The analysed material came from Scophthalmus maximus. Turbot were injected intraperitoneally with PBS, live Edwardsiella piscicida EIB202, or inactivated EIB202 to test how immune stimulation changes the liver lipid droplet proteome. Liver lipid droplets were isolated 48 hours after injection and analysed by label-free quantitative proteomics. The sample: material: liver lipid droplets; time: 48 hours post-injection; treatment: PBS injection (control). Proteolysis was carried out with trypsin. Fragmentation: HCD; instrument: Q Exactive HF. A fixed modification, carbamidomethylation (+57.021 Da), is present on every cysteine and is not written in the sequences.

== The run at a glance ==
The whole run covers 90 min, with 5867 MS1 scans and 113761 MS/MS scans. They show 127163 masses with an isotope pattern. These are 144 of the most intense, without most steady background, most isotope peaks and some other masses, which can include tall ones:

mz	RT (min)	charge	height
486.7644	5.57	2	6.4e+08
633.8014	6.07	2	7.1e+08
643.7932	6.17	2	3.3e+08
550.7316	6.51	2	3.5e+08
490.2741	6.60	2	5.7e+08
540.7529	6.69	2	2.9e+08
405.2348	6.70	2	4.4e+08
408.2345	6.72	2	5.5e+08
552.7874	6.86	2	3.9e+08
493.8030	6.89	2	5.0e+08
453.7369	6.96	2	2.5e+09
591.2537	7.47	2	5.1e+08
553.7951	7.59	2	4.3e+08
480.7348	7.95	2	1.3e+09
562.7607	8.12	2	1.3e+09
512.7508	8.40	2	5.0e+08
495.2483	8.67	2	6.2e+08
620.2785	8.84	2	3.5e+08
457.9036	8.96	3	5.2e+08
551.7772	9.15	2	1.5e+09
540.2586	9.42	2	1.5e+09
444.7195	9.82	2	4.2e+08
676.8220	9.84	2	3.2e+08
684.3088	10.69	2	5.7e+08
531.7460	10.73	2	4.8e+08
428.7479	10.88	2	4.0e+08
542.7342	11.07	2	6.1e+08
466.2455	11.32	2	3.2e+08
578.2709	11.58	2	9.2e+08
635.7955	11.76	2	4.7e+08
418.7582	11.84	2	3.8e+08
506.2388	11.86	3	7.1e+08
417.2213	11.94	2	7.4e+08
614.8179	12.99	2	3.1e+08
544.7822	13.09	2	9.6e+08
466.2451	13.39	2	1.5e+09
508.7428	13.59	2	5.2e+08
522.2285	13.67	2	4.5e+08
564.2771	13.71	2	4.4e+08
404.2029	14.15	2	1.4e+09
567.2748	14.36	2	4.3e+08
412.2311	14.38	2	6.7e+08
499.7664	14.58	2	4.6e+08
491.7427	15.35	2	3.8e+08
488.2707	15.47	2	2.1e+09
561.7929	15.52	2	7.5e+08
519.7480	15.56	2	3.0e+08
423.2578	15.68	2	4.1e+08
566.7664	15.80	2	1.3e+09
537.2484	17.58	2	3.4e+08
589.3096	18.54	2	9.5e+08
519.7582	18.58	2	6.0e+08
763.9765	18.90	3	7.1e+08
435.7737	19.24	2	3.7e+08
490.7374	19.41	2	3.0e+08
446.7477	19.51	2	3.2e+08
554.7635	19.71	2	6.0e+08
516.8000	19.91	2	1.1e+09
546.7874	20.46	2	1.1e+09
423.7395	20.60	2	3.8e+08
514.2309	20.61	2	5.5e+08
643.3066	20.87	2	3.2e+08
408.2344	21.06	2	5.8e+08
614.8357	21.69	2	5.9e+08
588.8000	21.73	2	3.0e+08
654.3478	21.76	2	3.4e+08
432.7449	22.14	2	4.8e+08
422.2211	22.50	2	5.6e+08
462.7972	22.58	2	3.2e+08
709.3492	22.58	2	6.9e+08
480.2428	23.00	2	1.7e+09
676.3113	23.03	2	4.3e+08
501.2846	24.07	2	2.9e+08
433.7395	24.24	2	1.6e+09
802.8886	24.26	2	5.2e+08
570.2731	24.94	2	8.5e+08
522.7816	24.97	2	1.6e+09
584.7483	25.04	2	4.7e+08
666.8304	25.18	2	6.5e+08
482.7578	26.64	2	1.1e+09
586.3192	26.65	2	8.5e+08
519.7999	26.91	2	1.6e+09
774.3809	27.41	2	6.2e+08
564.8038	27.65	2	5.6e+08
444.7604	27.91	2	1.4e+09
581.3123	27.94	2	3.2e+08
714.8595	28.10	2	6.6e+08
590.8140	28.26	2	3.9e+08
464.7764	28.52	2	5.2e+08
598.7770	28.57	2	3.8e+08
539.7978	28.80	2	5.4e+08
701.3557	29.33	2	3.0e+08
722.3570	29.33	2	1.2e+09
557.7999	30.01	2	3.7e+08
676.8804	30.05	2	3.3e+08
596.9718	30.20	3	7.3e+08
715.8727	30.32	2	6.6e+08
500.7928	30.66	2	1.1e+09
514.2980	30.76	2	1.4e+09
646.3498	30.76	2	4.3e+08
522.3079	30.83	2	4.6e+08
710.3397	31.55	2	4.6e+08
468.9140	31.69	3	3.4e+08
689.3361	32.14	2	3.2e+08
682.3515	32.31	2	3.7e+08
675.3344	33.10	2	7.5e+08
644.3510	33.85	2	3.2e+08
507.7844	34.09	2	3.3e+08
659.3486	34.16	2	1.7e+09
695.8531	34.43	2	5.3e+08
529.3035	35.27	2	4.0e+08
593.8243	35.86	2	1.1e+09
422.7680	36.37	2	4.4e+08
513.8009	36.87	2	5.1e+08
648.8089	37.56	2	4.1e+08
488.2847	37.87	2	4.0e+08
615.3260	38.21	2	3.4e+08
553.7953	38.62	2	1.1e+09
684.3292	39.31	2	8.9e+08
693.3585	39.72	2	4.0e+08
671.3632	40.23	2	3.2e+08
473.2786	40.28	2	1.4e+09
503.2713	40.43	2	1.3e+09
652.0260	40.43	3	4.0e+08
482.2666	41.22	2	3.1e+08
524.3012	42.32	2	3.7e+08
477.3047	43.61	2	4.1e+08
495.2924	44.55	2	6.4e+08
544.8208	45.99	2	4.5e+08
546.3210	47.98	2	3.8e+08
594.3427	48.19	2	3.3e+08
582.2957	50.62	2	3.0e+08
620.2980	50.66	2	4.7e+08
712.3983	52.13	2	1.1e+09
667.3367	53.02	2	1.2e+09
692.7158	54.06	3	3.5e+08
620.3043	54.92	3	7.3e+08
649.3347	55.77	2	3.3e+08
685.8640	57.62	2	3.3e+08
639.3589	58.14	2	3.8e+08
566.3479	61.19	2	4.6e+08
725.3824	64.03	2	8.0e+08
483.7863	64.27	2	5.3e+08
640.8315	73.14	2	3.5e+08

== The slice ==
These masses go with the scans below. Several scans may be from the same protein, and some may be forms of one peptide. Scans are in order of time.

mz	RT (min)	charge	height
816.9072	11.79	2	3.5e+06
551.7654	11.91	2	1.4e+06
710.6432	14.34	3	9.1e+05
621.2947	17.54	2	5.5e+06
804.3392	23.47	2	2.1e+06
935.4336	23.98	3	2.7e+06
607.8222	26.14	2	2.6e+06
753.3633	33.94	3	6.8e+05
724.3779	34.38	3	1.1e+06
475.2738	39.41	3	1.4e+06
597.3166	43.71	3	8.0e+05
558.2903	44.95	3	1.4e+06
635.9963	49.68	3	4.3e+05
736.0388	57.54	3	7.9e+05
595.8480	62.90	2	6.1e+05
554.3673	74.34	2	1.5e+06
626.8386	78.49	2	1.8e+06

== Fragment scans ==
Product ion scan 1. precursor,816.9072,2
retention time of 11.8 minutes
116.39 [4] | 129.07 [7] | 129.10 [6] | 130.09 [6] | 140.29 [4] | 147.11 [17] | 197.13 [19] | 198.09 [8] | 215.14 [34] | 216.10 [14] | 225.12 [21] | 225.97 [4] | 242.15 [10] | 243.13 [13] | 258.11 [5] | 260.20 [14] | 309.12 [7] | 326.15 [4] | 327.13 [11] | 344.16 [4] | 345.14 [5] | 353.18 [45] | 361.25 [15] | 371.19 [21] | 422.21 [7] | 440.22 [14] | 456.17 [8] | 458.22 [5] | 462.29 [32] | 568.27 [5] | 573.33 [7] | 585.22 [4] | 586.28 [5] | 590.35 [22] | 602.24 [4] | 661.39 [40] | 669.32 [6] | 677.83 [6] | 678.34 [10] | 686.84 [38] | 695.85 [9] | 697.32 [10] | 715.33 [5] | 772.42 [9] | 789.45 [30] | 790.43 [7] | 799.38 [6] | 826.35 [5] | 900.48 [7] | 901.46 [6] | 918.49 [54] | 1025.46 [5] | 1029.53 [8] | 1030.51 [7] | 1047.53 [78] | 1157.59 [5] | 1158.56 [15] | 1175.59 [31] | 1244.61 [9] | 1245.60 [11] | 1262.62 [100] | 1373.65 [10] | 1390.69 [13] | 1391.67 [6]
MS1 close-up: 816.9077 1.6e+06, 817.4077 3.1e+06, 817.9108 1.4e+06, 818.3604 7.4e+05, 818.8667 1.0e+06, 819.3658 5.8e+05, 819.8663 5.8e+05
Likeliest peptide: ELQSQEEQAQTTLK - confident
Protein: SH3 domain-containing protein (A0A8D3AHA7)
Fragment matches: 1262.62: y11, 1047.53: y9, 918.49: y8, 353.18: b3-H2O, 661.39: y6, 686.84: y12-H2O++, 215.14: a2, 462.29: y4, 1175.59: y10, 789.45: y7, 590.35: y5, 225.12: b2-H2O, 371.19: b3, 147.11: y1, 361.25: y3, 1158.56: y10-NH3, 260.20: y2, 216.10: int QS, 440.22: b4-H2O, 243.13: b2, 1390.69: y12, 1245.60: y11-NH3, 327.13: int SQE-H2O, 242.15: int LQ, 697.32: b6-H2O, 1373.65: y12-NH3, 772.42: y7-NH3, 695.85: y12++, 1244.61: y11-H2O, 198.09: int QS-H2O, 1029.53: y9-H2O, 900.48: y8-H2O, 1030.51: y9-NH3, 573.33: y5-NH3, 129.10: y1-H2O, 901.46: y8-NH3, 130.09: y1-NH3, 586.28: b5, 258.11: int QE, 458.22: b4, 568.27: b5-H2O, 715.33: b6, 1157.59: y10-H2O, 345.14: int SQE, 1025.46: b9-H2O, 826.35: b7-H2O, 344.16: int QSQ, 326.15: int QSQ-H2O

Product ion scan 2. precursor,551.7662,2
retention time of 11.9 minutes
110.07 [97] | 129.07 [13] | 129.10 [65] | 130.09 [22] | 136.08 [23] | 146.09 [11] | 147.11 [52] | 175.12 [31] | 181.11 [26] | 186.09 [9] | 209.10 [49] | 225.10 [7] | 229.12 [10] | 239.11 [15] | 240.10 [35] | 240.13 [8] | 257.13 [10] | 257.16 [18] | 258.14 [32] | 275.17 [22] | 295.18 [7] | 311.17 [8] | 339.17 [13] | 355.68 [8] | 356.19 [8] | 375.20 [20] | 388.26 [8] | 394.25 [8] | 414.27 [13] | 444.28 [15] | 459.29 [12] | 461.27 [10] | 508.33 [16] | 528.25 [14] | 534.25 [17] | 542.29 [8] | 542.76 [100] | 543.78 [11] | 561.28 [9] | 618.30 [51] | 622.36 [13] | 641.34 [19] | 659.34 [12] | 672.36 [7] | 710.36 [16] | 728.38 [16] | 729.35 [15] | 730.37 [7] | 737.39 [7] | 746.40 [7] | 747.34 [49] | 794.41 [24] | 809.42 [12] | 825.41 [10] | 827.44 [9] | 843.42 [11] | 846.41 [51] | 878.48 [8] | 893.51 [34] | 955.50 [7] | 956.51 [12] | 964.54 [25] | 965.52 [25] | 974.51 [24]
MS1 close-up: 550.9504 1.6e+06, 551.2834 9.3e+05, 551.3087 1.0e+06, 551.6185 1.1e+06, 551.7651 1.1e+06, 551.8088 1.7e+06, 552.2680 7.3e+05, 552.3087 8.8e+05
Likeliest peptide: QQVEGWAER - confident
Protein: SH3 domain-containing protein (A0A8D3AHA7)
Fragment matches: 542.76: p-H2O++, 618.30: y5, 846.41: y7, 747.34: y6, 240.10: b2-NH3, 175.12: y1, 375.20: y3, 239.11: b2-H2O, 339.17: b3-NH3, 257.13: b2, 561.28: y4, 356.19: b3
Another precursor seems to contribute: KTAIEEGQGDYALQK, 3+, precursor 550.95. Ions: 147.11: y1, 275.17: y2, 388.26: y3, 414.27: b4, 459.29: y4, 622.36: y5, 737.39: y6, 794.41: y7

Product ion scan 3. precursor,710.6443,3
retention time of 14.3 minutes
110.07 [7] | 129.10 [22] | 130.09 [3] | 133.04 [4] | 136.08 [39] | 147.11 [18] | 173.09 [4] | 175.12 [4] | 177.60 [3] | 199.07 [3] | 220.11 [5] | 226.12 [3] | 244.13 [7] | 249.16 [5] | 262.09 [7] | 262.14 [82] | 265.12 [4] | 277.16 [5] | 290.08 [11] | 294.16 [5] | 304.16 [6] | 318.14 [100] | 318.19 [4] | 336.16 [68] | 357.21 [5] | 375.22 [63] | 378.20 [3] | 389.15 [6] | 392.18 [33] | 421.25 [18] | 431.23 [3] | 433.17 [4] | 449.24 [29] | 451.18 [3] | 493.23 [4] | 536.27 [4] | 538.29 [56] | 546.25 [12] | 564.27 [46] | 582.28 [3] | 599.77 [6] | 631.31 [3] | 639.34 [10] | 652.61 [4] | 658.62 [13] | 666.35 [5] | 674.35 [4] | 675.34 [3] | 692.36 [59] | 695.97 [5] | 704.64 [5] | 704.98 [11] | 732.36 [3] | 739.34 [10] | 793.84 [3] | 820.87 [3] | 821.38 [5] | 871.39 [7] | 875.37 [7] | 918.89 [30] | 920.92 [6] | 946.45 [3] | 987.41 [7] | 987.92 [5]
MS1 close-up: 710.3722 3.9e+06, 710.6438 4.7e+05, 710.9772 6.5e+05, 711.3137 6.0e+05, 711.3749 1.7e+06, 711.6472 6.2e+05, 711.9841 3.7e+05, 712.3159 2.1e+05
Likeliest peptide: CEVTYSGMQQDVANKDER - probable
Protein: SH3 domain-containing protein (A0A8D3AHA7)
Fragment matches: 136.08: imm Y, 290.08: b2, 704.98: p-NH3+++, 739.34: y13++, 871.39: y15++, 920.92: y16++, 304.16: y2, 389.15: b3, 821.38: y14++ iso1, 704.64: p-H2O+++, 133.04: a1, 175.12: y1, 946.45: y8, 732.36: y6, 820.87: y14++

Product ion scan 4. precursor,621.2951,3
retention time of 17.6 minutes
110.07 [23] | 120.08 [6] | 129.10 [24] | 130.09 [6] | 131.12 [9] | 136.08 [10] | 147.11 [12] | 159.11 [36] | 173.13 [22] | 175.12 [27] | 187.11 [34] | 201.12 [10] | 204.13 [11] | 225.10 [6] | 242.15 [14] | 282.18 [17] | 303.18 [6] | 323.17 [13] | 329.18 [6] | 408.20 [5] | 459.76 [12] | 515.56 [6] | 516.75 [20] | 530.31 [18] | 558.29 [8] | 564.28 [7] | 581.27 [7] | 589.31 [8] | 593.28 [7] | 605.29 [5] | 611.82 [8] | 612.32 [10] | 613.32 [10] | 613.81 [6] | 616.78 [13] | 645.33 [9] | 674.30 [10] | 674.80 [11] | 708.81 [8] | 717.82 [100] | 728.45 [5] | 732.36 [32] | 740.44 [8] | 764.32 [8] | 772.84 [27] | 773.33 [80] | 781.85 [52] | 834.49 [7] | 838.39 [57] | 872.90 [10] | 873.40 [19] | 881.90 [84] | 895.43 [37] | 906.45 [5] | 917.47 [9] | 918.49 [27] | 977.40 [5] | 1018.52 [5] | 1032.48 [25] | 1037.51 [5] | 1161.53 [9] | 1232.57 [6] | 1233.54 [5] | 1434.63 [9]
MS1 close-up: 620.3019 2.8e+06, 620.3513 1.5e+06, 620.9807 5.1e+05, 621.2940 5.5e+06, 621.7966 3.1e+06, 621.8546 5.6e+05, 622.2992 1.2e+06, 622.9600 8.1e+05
Likeliest peptide: VSLQSDAEHYSDQVQR - confident
Protein: SH3 domain-containing protein (A0A8D3AHA7)
Fragment matches: 717.82: y12++, 881.90: y15++, 773.33: y13-NH3++, 838.39: y14++, 781.85: y13++, 895.43: y7, 159.11: a2, 187.11: b2, 732.36: y6, 772.84: y13-H2O++, 175.12: y1, 1032.48: y8, 110.07: imm H, 173.13: int SL-CO, 516.75: y8++, 873.40: y15-NH3++, 530.31: y4, 282.18: b3-H2O, 242.15: int LQ, 323.17: y5++, 616.78: y10++, 674.80: y11++ iso1, 872.90: y15-H2O++, 674.30: y11++, 201.12: int SL, 136.08: imm Y, 645.33: y5, 1434.63: y12, 1161.53: y9, 708.81: y12-H2O++, 581.27: y9++, 1232.57: y10, 329.18: int SLQ, 303.18: y2

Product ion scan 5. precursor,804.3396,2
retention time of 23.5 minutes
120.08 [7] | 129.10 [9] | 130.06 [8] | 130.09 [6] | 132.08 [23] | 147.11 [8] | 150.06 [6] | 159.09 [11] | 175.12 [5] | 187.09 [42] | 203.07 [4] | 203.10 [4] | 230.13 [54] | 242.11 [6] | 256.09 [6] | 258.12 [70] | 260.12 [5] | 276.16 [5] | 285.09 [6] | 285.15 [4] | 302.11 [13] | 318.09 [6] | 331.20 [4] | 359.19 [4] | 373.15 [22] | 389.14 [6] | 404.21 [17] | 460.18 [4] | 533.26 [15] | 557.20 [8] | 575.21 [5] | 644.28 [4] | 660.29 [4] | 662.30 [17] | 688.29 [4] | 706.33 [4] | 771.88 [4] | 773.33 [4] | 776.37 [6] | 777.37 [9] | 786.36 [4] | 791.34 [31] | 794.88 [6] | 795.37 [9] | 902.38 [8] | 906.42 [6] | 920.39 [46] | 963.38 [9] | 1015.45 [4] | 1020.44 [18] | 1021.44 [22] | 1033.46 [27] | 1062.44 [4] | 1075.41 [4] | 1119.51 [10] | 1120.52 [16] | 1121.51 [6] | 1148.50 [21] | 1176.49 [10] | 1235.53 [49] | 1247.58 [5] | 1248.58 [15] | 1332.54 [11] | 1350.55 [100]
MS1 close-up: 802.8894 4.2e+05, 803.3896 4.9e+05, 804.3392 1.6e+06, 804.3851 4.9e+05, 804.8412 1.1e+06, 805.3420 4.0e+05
Likeliest peptide: AWDSDLEEEEGAEK - confident
Protein: SH3 domain-containing protein (A0A8D3AHA7)
Fragment matches: 1350.55: y12, 258.12: b2, 230.13: a2, 1235.53: y11, 920.39: y8, 791.34: y7, 1033.46: y9, 373.15: b3, 1148.50: y10, 404.21: y4, 662.30: y6, 533.26: y5, 302.11: int WD, 159.09: imm W, 1332.54: b12, 129.10: y1-H2O, 147.11: y1, 902.38: y8-H2O, 557.20: b5-H2O, 318.09: int DSD, 130.09: y1-NH3, 575.21: b5, 276.16: y2, 773.33: y7-H2O, 203.07: int DS, 688.29: b6, 460.18: b4, 644.28: y6-H2O, 1015.45: y9-H2O, 1075.41: b9

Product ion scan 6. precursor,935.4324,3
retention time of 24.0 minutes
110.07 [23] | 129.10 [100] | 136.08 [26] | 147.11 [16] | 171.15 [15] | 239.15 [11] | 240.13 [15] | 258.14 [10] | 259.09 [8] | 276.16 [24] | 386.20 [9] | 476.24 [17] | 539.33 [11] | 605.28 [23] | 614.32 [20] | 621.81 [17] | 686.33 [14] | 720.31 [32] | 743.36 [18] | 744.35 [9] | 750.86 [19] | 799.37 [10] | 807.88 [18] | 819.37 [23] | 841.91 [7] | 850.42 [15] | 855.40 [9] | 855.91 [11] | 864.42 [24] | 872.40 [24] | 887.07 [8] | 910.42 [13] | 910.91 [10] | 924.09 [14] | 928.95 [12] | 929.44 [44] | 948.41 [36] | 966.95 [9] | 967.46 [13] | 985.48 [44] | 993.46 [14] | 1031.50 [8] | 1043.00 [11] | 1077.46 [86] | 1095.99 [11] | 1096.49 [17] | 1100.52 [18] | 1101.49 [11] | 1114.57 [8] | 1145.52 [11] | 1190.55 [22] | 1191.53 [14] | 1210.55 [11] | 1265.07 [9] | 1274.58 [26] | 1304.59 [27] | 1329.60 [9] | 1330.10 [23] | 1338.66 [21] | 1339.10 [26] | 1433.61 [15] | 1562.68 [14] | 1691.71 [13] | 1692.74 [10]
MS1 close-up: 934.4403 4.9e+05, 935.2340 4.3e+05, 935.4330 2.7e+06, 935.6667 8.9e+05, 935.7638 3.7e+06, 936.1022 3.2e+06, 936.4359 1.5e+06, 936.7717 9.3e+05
Likeliest peptide: KQEEVEELKEEENIEEVDEAEEK - confident
Protein: SH3 domain-containing protein (A0A8D3AHA7)
Fragment matches: 129.10: y1-H2O, 1077.46: y9, 929.44: p-H2O+++, 985.48: b8, 948.41: y8, 720.31: y6, 1304.59: y11, 1274.58: y21++, 276.16: y2, 872.40: b7, 864.42: b14++, 819.37: y7, 605.28: y5, 1330.10: y22-NH3++, 1190.55: y10, 614.32: b5, 750.86: b12++, 807.88: b13++, 1100.52: b18++, 743.36: b6, 1096.49: y18++ iso1, 621.81: b10++, 476.24: y4, 147.11: y1, 1433.61: y12, 240.13: b2-NH3, 686.33: b11++, 1562.68: y13, 1191.53: b20-H2O++, 993.46: b16++, 967.46: y16++ iso1, 1691.71: y14, 910.42: y15++, 928.95: b15++, 1145.52: y19++, 855.91: b14-NH3++, 1043.00: b17++, 1095.99: y18++, 239.15: b2-H2O, 258.14: y2-H2O, 799.37: b13-NH3++, 386.20: b3, 1265.07: b21++, 966.95: y16++, 1329.60: b22++, 259.09: int EE

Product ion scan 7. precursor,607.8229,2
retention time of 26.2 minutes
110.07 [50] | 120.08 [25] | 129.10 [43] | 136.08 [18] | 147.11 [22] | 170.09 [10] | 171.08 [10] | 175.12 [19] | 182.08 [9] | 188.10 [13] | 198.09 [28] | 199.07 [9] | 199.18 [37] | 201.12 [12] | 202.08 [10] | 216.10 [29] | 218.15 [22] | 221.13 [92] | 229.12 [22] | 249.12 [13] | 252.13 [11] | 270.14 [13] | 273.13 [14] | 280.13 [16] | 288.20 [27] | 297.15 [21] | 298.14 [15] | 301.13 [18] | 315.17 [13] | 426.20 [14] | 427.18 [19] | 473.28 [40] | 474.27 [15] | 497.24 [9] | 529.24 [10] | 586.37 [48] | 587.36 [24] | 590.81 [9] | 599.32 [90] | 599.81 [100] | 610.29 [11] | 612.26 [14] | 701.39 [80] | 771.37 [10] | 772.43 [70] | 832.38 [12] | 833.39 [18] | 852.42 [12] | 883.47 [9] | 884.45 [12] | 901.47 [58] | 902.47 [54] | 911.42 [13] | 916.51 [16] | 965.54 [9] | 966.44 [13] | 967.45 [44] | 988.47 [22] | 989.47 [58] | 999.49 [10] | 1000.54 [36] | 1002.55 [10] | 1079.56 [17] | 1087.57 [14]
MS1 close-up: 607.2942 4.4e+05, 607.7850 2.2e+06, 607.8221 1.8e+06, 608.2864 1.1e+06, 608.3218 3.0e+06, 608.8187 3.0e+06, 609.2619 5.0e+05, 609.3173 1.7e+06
Likeliest peptide: LIGVDDVQEAR - probable
Protein: PID domain-containing protein (F2P81_016292, A0A6A4SET3)
Fragment matches: 599.81: p-NH3++ iso1, 599.32: p-NH3++, 199.18: a2, 988.47: y9, 175.12: y1, 832.38: y7

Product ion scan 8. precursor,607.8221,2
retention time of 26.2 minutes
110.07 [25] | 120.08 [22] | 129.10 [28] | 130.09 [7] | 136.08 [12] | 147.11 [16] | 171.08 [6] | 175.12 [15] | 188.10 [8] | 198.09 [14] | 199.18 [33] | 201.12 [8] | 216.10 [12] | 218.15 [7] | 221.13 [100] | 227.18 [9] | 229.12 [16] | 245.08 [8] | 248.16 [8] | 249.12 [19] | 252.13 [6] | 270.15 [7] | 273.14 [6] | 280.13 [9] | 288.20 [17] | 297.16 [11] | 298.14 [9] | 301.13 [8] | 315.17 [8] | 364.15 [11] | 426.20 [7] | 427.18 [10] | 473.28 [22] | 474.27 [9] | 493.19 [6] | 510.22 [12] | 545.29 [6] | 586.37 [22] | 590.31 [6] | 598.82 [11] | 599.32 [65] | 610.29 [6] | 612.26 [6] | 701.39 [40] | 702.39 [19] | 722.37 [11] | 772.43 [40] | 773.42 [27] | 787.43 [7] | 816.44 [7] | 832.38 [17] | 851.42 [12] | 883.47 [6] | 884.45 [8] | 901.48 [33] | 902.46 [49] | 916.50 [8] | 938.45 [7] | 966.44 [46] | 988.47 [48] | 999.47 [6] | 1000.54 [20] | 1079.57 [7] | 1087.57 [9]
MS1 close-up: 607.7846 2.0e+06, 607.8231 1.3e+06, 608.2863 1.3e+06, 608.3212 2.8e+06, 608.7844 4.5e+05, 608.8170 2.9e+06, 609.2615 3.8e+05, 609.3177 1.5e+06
The same precursor as scan 7 and at about the same time. Recurring here: scan 7's y1, y7 and y9.
Likeliest peptide: LIGVDDVQEAR - probable
Protein: PID domain-containing protein (F2P81_016292, A0A6A4SET3)
Fragment matches: 599.32: p-NH3++, 988.47: y9, 199.18: a2, 832.38: y7, 175.12: y1, 598.82: p-H2O++, 227.18: b2
Another precursor seems to contribute: TFDEIVM[Oxidation]DTK, 2+, precursor 607.78. Ions: 147.11: y1, 248.16: y2, 249.12: b2, 364.15: b3, 493.19: b4, 510.22: y4, 722.37: y6, 851.42: y7, 966.44: y8

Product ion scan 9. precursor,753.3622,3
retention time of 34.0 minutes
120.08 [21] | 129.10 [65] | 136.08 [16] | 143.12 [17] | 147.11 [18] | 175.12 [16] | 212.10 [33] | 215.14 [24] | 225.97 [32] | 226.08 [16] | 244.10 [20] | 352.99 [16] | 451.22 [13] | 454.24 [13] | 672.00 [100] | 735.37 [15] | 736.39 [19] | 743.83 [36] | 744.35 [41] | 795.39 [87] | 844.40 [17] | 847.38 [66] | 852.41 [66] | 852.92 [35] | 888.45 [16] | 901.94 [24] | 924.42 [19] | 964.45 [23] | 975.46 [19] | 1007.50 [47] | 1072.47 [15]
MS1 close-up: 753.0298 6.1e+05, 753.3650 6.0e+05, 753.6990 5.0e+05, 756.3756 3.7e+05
Likeliest peptide: ENPNVNPGEFLAKPSEETER picked at isotope +1 - probable
Protein: SH3 domain-containing protein (A0A8D3AHA7)
Fragment matches: 672.00: y18+++, 795.39: y14++, 852.41: y15++, 847.38: y7, 1007.50: y18++, 901.94: y16++, 120.08: imm F, 244.10: b2, 975.46: y8, 175.12: y1, 226.08: b2-H2O

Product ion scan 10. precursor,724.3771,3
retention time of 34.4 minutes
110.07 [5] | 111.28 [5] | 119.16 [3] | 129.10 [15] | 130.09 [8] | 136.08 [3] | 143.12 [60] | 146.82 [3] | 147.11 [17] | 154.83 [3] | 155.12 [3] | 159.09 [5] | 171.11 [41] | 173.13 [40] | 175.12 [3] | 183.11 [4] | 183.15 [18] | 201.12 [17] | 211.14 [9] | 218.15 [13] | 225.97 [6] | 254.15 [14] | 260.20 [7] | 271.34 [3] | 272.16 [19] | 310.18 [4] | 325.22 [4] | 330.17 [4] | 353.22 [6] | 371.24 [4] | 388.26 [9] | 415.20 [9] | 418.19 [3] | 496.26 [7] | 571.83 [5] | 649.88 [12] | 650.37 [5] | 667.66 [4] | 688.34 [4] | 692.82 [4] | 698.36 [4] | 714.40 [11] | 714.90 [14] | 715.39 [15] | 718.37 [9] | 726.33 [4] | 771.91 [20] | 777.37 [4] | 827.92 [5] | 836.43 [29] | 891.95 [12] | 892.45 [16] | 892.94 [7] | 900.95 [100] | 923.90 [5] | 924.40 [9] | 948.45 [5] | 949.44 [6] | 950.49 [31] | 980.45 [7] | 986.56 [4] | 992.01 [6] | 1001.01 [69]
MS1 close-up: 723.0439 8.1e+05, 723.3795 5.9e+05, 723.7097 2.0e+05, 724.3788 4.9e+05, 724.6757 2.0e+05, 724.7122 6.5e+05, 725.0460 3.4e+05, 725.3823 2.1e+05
Likeliest peptide: AVTVEEDEGVRPGTTLEGLAK - confident
Protein: Acetyl-Coenzyme A acyltransferase 1 (acaa1, A0A8D3BHG7)
Fragment matches: 900.95: y17++, 1001.01: y19++, 143.12: a2, 171.11: b2, 950.49: y18++, 836.43: y16++, 771.91: y15++, 272.16: b3, 147.11: y1, 201.12: y2-NH3, 892.45: b17++, 129.10: y1-H2O, 714.90: y14++ iso1, 254.15: b3-H2O, 218.15: y2, 891.95: y17-H2O++, 649.88: y13++, 714.40: y14++, 388.26: y4, 718.37: p-H2O+++, 130.09: y1-NH3, 992.01: y19-H2O++, 353.22: b4-H2O, 827.92: b16++, 571.83: y11++, 986.56: y10, 371.24: b4, 330.17: int TVE, 726.33: b7-H2O

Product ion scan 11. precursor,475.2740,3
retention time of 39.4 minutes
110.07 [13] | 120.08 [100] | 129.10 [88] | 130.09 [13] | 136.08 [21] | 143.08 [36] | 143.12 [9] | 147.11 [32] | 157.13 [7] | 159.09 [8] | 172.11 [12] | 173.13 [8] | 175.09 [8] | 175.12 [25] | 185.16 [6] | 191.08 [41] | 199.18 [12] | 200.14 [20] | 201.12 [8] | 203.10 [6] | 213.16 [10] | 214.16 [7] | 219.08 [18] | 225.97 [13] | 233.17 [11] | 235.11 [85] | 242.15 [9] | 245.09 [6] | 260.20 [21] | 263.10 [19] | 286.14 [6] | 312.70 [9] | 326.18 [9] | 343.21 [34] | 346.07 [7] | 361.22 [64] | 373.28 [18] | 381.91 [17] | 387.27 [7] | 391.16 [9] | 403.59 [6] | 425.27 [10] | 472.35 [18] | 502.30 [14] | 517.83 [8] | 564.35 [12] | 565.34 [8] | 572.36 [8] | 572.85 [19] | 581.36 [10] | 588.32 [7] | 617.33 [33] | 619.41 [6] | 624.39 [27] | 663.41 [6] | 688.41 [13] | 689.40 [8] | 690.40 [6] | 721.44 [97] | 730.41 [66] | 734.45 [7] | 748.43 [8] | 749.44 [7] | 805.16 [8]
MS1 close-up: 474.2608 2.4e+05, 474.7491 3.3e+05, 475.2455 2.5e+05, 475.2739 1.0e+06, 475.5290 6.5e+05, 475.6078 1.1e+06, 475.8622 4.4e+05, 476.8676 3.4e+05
Likeliest peptide: DFQLAKPPAIPAR - confident
Protein: PID domain-containing protein (F2P81_016292, A0A6A4SET3)
Fragment matches: 120.08: imm F, 721.44: y7, 235.11: a2, 361.22: y7++, 343.21: y3, 624.39: y6, 175.12: y1, 200.14: int AK, 572.85: y11-NH3++, 263.10: b2, 172.11: y3++, 581.36: y11++, 425.27: y8++, 242.15: int QL, 312.70: y6++, 391.16: b3, 326.18: y3-NH3, 214.16: int QL-CO, 245.09: b2-H2O

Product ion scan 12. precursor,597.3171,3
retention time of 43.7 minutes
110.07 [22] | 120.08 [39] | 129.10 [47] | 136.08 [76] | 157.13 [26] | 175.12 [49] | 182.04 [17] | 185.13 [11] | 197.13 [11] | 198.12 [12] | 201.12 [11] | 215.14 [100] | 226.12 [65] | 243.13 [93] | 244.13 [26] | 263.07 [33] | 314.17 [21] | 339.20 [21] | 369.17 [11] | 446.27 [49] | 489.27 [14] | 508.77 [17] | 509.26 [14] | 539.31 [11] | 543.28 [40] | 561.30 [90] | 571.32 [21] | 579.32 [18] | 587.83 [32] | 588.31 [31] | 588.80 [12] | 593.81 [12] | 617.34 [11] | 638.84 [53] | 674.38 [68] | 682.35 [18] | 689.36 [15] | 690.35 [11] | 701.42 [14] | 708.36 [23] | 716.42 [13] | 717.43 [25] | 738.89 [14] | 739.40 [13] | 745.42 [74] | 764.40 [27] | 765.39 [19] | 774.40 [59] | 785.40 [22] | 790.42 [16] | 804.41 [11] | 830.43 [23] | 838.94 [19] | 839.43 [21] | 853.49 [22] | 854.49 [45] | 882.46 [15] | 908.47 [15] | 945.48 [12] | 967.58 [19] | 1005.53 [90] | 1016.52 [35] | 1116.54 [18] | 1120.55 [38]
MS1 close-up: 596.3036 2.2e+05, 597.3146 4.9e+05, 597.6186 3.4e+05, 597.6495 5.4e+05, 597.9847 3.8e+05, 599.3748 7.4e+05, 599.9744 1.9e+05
Likeliest peptide: LEALDKDPYALDSLAR - confident
Protein: SH3 domain-containing protein (A0A8D3AHA7)
Fragment matches: 215.14: a2, 243.13: b2, 1005.53: y9, 561.30: y5, 136.08: imm Y, 745.42: y7, 674.38: y6, 774.40: y14++, 446.27: y4, 175.12: y1, 1120.55: y10, 244.13: int DK, 157.13: int AL-CO, 785.40: b7, 314.17: b3, 839.43: y15++ iso1, 765.39: y14-H2O++, 838.94: y15++, 1116.54: b10, 682.35: y12++, 882.46: b8, 908.47: y8, 738.89: y13++, 185.13: int AL, 201.12: int SL

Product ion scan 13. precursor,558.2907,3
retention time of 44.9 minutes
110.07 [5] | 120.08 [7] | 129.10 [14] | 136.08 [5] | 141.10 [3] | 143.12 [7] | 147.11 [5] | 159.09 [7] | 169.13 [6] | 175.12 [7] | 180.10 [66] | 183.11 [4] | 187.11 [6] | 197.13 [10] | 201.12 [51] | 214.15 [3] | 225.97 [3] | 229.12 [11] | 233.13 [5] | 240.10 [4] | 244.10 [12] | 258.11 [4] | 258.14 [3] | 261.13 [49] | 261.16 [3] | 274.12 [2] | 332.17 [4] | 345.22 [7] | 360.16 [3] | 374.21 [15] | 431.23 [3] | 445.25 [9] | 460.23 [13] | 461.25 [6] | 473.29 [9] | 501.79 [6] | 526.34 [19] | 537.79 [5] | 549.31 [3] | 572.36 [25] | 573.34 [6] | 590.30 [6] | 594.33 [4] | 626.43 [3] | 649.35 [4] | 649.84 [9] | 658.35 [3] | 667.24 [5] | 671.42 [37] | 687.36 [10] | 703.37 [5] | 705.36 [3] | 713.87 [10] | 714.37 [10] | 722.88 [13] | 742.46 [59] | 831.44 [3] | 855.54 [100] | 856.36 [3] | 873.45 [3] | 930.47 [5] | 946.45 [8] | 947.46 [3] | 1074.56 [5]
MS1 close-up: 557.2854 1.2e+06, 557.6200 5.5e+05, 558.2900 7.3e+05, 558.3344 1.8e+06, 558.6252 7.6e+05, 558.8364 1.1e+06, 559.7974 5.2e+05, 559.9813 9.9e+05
Likeliest peptide: DLEQLKDQLEWQK - confident
Protein: SH3 domain-containing protein (A0A8D3AHA7)
Fragment matches: 201.12: a2, 129.10: y1-H2O, 722.88: y11++, 229.12: b2, 714.37: y11-NH3++, 713.87: y11-H2O++, 649.84: y10-NH3++, 159.09: imm W, 590.30: y4, 461.25: y3, 147.11: y1, 1074.56: y8, 537.79: y8++, 703.37: y5, 649.35: y10-H2O++, 594.33: y9++, 658.35: y10++, 258.14: y2-NH3, 831.44: y6
Another precursor seems to contribute: LM[Oxidation]LAVVQGIR, 2+, precursor 558.33. Ions: 175.12: y1, 261.13: b2, 345.22: y3, 374.21: b3, 445.25: b4, 572.36: y5, 671.42: y6, 742.46: y7, 855.54: y8

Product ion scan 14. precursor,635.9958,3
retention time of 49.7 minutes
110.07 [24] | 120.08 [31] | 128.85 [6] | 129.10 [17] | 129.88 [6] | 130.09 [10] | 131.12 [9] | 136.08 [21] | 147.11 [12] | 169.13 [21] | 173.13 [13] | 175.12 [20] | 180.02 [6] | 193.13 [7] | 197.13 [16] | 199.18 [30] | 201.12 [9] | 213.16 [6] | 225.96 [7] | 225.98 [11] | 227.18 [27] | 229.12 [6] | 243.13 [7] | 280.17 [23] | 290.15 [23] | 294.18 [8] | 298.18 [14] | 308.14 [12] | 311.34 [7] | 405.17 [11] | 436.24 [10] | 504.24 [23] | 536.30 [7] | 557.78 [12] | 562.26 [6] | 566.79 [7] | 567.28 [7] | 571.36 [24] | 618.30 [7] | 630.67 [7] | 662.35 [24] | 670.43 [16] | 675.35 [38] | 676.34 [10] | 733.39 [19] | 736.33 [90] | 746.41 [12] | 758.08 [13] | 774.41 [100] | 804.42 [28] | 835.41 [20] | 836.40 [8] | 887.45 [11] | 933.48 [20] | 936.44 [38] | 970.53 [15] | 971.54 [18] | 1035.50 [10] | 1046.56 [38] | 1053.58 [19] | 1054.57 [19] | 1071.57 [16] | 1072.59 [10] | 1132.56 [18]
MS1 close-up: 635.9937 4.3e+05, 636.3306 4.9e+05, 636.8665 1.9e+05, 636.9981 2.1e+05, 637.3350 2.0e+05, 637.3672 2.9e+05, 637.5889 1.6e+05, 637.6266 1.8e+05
Likeliest peptide: FREEIVPVTVTMVDDR - confident
Protein: Acetyl-Coenzyme A acyltransferase 1 (acaa1, A0A8D3BHG7)
Fragment matches: 774.41: b6, 736.33: y6, 675.35: b5, 936.44: y8, 120.08: imm F, 504.24: y4, 290.15: y2, 280.17: int PVT-H2O, 169.13: int VP-CO, 175.12: y1, 835.41: y7, 1054.57: b9-NH3, 1053.58: b9-H2O, 1132.56: y10, 1071.57: b9, 197.13: int VP, 970.53: b8, 298.18: int PVT, 173.13: int VT-CO, 746.41: a6, 557.78: y10-H2O++, 405.17: y3, 436.24: b7++, 1035.50: y9, 201.12: int VT, 243.13: int EI, 567.28: y10++ iso1, 566.79: y10++, 536.30: b9++, 562.26: b4, 213.16: int IV
Another precursor seems to contribute: LIIEAAPSLMSK, 2+, precursor 636.86. Ions: 147.11: y1, 227.18: b2, 662.35: y6, 733.39: y7, 804.42: y8, 933.48: y9, 1046.56: y10

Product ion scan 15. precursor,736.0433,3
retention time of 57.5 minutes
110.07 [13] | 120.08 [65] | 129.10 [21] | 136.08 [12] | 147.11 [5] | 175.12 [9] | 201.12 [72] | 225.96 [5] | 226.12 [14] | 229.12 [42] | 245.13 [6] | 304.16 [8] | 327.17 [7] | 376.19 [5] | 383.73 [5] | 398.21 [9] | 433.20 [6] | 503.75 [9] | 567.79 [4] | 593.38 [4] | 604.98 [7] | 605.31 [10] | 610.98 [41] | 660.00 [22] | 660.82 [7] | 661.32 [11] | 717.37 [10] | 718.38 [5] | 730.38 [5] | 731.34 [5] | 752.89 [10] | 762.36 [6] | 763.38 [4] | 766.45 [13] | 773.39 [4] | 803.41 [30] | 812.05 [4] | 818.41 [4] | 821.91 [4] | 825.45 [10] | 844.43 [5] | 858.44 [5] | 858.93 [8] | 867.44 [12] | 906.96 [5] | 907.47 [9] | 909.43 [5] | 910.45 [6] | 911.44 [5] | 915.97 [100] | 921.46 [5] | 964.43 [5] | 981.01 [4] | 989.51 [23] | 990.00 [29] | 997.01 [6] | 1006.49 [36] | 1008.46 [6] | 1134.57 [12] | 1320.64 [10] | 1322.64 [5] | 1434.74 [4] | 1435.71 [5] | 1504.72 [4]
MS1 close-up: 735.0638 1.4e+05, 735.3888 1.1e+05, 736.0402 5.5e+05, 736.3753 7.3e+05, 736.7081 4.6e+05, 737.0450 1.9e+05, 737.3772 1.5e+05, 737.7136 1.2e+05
Likeliest peptide: DIFPQTALGEKPFTIDEER - confident
Protein: SH3 domain-containing protein (A0A8D3AHA7)
Fragment matches: 915.97: y16++, 201.12: a2, 120.08: imm F, 229.12: b2, 610.98: y16+++, 1006.49: y8, 803.41: y14++, 989.51: y17++, 660.00: y17+++, 226.12: int PQ, 867.44: y15++, 1134.57: y9, 661.32: y5, 1320.64: y11, 717.37: y12++, 752.89: y13++, 907.47: y16-H2O++ iso1, 503.75: y8++, 175.12: y1, 398.21: int PQTA, 304.16: y2, 858.93: y15-NH3++, 327.17: int PQT, 660.82: y11++, 245.13: int FP, 433.20: y3, 762.36: y6, 376.19: b3, 906.96: y16-H2O++, 858.44: y15-H2O++, 909.43: y7, 773.39: b7, 567.79: y9++

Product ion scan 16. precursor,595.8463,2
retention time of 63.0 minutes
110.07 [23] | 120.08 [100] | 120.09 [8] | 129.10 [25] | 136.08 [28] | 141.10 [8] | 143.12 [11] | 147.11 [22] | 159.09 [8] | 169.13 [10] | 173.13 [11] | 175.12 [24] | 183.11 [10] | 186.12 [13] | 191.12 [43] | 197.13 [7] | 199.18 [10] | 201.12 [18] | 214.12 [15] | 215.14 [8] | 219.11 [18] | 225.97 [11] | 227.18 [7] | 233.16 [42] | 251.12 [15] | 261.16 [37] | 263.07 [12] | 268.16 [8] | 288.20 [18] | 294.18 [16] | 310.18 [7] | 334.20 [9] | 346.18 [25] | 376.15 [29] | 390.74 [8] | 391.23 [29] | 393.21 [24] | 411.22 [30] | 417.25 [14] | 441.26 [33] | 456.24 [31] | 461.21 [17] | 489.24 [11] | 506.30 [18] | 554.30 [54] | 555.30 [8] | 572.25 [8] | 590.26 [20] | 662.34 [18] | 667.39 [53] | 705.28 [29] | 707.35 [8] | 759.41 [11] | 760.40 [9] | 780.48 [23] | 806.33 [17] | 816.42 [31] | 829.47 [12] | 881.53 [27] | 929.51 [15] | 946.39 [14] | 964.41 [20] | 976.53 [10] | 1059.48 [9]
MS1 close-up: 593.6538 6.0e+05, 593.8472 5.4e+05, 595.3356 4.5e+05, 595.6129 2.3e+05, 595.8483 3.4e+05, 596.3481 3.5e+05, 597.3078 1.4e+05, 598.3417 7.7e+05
Likeliest peptide: [Gln->pyro-Glu]-QVVTLLHELR - confident
Protein: Acetyl-Coenzyme A acyltransferase 1 (acaa1, A0A8D3BHG7)
Fragment matches: 554.30: y4, 667.39: y5, 441.26: y7++, 411.22: b4, 881.53: y7, 175.12: y1, 393.21: b4-H2O, 780.48: y6, 110.07: imm H, 288.20: y2, 506.30: b5-H2O, 417.25: y3, 183.11: a2, 334.20: y5++, 390.74: y6++, 310.18: b3

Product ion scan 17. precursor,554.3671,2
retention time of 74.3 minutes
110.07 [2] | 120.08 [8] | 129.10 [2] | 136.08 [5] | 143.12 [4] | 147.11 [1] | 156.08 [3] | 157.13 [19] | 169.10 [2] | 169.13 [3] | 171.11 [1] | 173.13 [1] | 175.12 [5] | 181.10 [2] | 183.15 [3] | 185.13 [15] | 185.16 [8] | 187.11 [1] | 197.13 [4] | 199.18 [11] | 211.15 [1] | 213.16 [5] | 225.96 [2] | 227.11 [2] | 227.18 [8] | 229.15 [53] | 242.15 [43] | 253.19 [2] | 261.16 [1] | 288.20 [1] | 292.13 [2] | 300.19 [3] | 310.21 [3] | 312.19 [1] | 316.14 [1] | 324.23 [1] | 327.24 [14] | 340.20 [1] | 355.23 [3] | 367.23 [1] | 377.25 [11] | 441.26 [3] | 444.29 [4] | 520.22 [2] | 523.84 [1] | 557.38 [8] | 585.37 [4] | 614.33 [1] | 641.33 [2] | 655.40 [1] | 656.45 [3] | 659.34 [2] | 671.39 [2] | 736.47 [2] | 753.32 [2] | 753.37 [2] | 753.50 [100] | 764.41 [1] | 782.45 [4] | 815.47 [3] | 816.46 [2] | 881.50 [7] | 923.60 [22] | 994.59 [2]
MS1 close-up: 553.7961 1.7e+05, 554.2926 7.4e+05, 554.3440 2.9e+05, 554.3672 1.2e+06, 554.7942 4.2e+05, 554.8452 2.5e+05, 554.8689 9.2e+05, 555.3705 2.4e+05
Likeliest peptide: ALGLPVLGVLR - confident
Protein: Acetyl-Coenzyme A acyltransferase 1 (acaa1, A0A8D3BHG7)
Fragment matches: 753.50: y7, 242.15: b3, 923.60: y9, 157.13: a2, 185.13: b2, 327.24: a4, 377.25: y7++, 557.38: y5, 185.16: int VL-CO, 175.12: y1, 213.16: int VL, 444.29: y4, 197.13: int PV, 143.12: int LG-CO, 355.23: b4, 310.21: int LPV, 656.45: y6, 169.13: int PV-CO, 736.47: y7-NH3, 171.11: int LG, 288.20: y2, 367.23: int GLPV

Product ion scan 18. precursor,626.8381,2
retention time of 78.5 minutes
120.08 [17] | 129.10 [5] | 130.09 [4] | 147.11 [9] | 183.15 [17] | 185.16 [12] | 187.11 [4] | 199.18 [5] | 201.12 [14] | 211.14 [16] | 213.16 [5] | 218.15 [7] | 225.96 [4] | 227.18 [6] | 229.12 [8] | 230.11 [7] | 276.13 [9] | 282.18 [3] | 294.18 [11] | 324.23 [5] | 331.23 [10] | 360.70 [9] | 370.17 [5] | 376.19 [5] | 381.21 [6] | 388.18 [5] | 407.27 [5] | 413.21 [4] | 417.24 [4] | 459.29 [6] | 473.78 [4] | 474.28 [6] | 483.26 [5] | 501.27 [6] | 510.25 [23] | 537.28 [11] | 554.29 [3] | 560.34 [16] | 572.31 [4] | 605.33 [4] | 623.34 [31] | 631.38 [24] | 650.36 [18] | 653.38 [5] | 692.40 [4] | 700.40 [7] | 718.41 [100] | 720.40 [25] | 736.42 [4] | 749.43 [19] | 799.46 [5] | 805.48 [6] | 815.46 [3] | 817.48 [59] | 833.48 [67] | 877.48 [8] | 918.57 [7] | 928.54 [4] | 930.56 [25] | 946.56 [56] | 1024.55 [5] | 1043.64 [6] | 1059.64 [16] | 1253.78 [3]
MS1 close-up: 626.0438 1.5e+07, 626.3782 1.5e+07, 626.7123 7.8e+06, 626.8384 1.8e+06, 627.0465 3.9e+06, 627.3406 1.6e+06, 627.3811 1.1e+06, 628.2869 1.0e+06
Likeliest peptide: DLFQVIFNTR - probable
Protein: PID domain-containing protein (F2P81_016292, A0A6A4SET3)
Fragment matches: 749.43: y6, 650.36: y5, 120.08: imm F, 201.12: a2, 537.28: y4, 877.48: y7, 229.12: b2, 1024.55: y8
Another precursor seems to contribute: LPPVSEPLLLVSATQLAK, 3+, precursor 626.04. Ions: 147.11: y1, 211.14: b2, 218.15: y2, 331.23: y3, 407.27: b4, 459.29: y4, 560.34: y5, 623.34: b6, 631.38: y6, 718.41: y7, 817.48: y8, 833.48: b8, 930.56: y9, 946.56: b9, 1043.64: y10, 1059.64: b10, 1253.78: y12

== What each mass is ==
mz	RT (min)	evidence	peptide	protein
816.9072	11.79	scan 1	ELQSQEEQAQTTLK	SH3 domain-containing protein (A0A8D3AHA7)
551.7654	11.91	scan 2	QQVEGWAER	SH3 domain-containing protein (A0A8D3AHA7)
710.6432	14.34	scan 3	CEVTYSGMQQDVANKDER	SH3 domain-containing protein (A0A8D3AHA7)
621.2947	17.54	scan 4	VSLQSDAEHYSDQVQR	SH3 domain-containing protein (A0A8D3AHA7)
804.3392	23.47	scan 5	AWDSDLEEEEGAEK	SH3 domain-containing protein (A0A8D3AHA7)
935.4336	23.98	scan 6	KQEEVEELKEEENIEEVDEAEEK	SH3 domain-containing protein (A0A8D3AHA7)
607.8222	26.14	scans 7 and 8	LIGVDDVQEAR	PID domain-containing protein (A0A6A4SET3)
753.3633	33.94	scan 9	ENPNVNPGEFLAKPSEETER picked at isotope +1	SH3 domain-containing protein (A0A8D3AHA7)
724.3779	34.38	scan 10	AVTVEEDEGVRPGTTLEGLAK	acaa1
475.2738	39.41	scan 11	DFQLAKPPAIPAR	PID domain-containing protein (A0A6A4SET3)
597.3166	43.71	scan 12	LEALDKDPYALDSLAR	SH3 domain-containing protein (A0A8D3AHA7)
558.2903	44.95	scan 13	DLEQLKDQLEWQK	SH3 domain-containing protein (A0A8D3AHA7)
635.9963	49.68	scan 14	FREEIVPVTVTMVDDR	acaa1
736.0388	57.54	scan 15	DIFPQTALGEKPFTIDEER	SH3 domain-containing protein (A0A8D3AHA7)
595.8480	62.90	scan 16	[Gln->pyro-Glu]-QVVTLLHELR	acaa1
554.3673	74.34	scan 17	ALGLPVLGVLR	acaa1
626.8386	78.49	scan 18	DLFQVIFNTR	PID domain-containing protein (A0A6A4SET3)

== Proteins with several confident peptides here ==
- Scans 1, 2, 3, 4, 5, 6, 9, 12, 13 and 15: 10 peptides of SH3 domain-containing protein (A0A8D3AHA7). These scans cover residues 541-559, 1213-1235, 1813-1832, 2407-2419, 2445-2458, 2490-2498, 2509-2526, 2539-2552, 2629-2644 and 2762-2777 of its 3081 residues.
- Scans 7, 8, 11 and 18: 3 peptides of PID domain-containing protein (F2P81_016292, A0A6A4SET3). These scans cover residues 72-82, 182-191 and 644-656 of its 858 residues.
- Scans 10, 14, 16 and 17: 4 peptides of Acetyl-Coenzyme A acyltransferase 1 (acaa1, A0A8D3BHG7). These scans cover residues 239-254, 259-279, 315-325 and 391-400 of its 429 residues.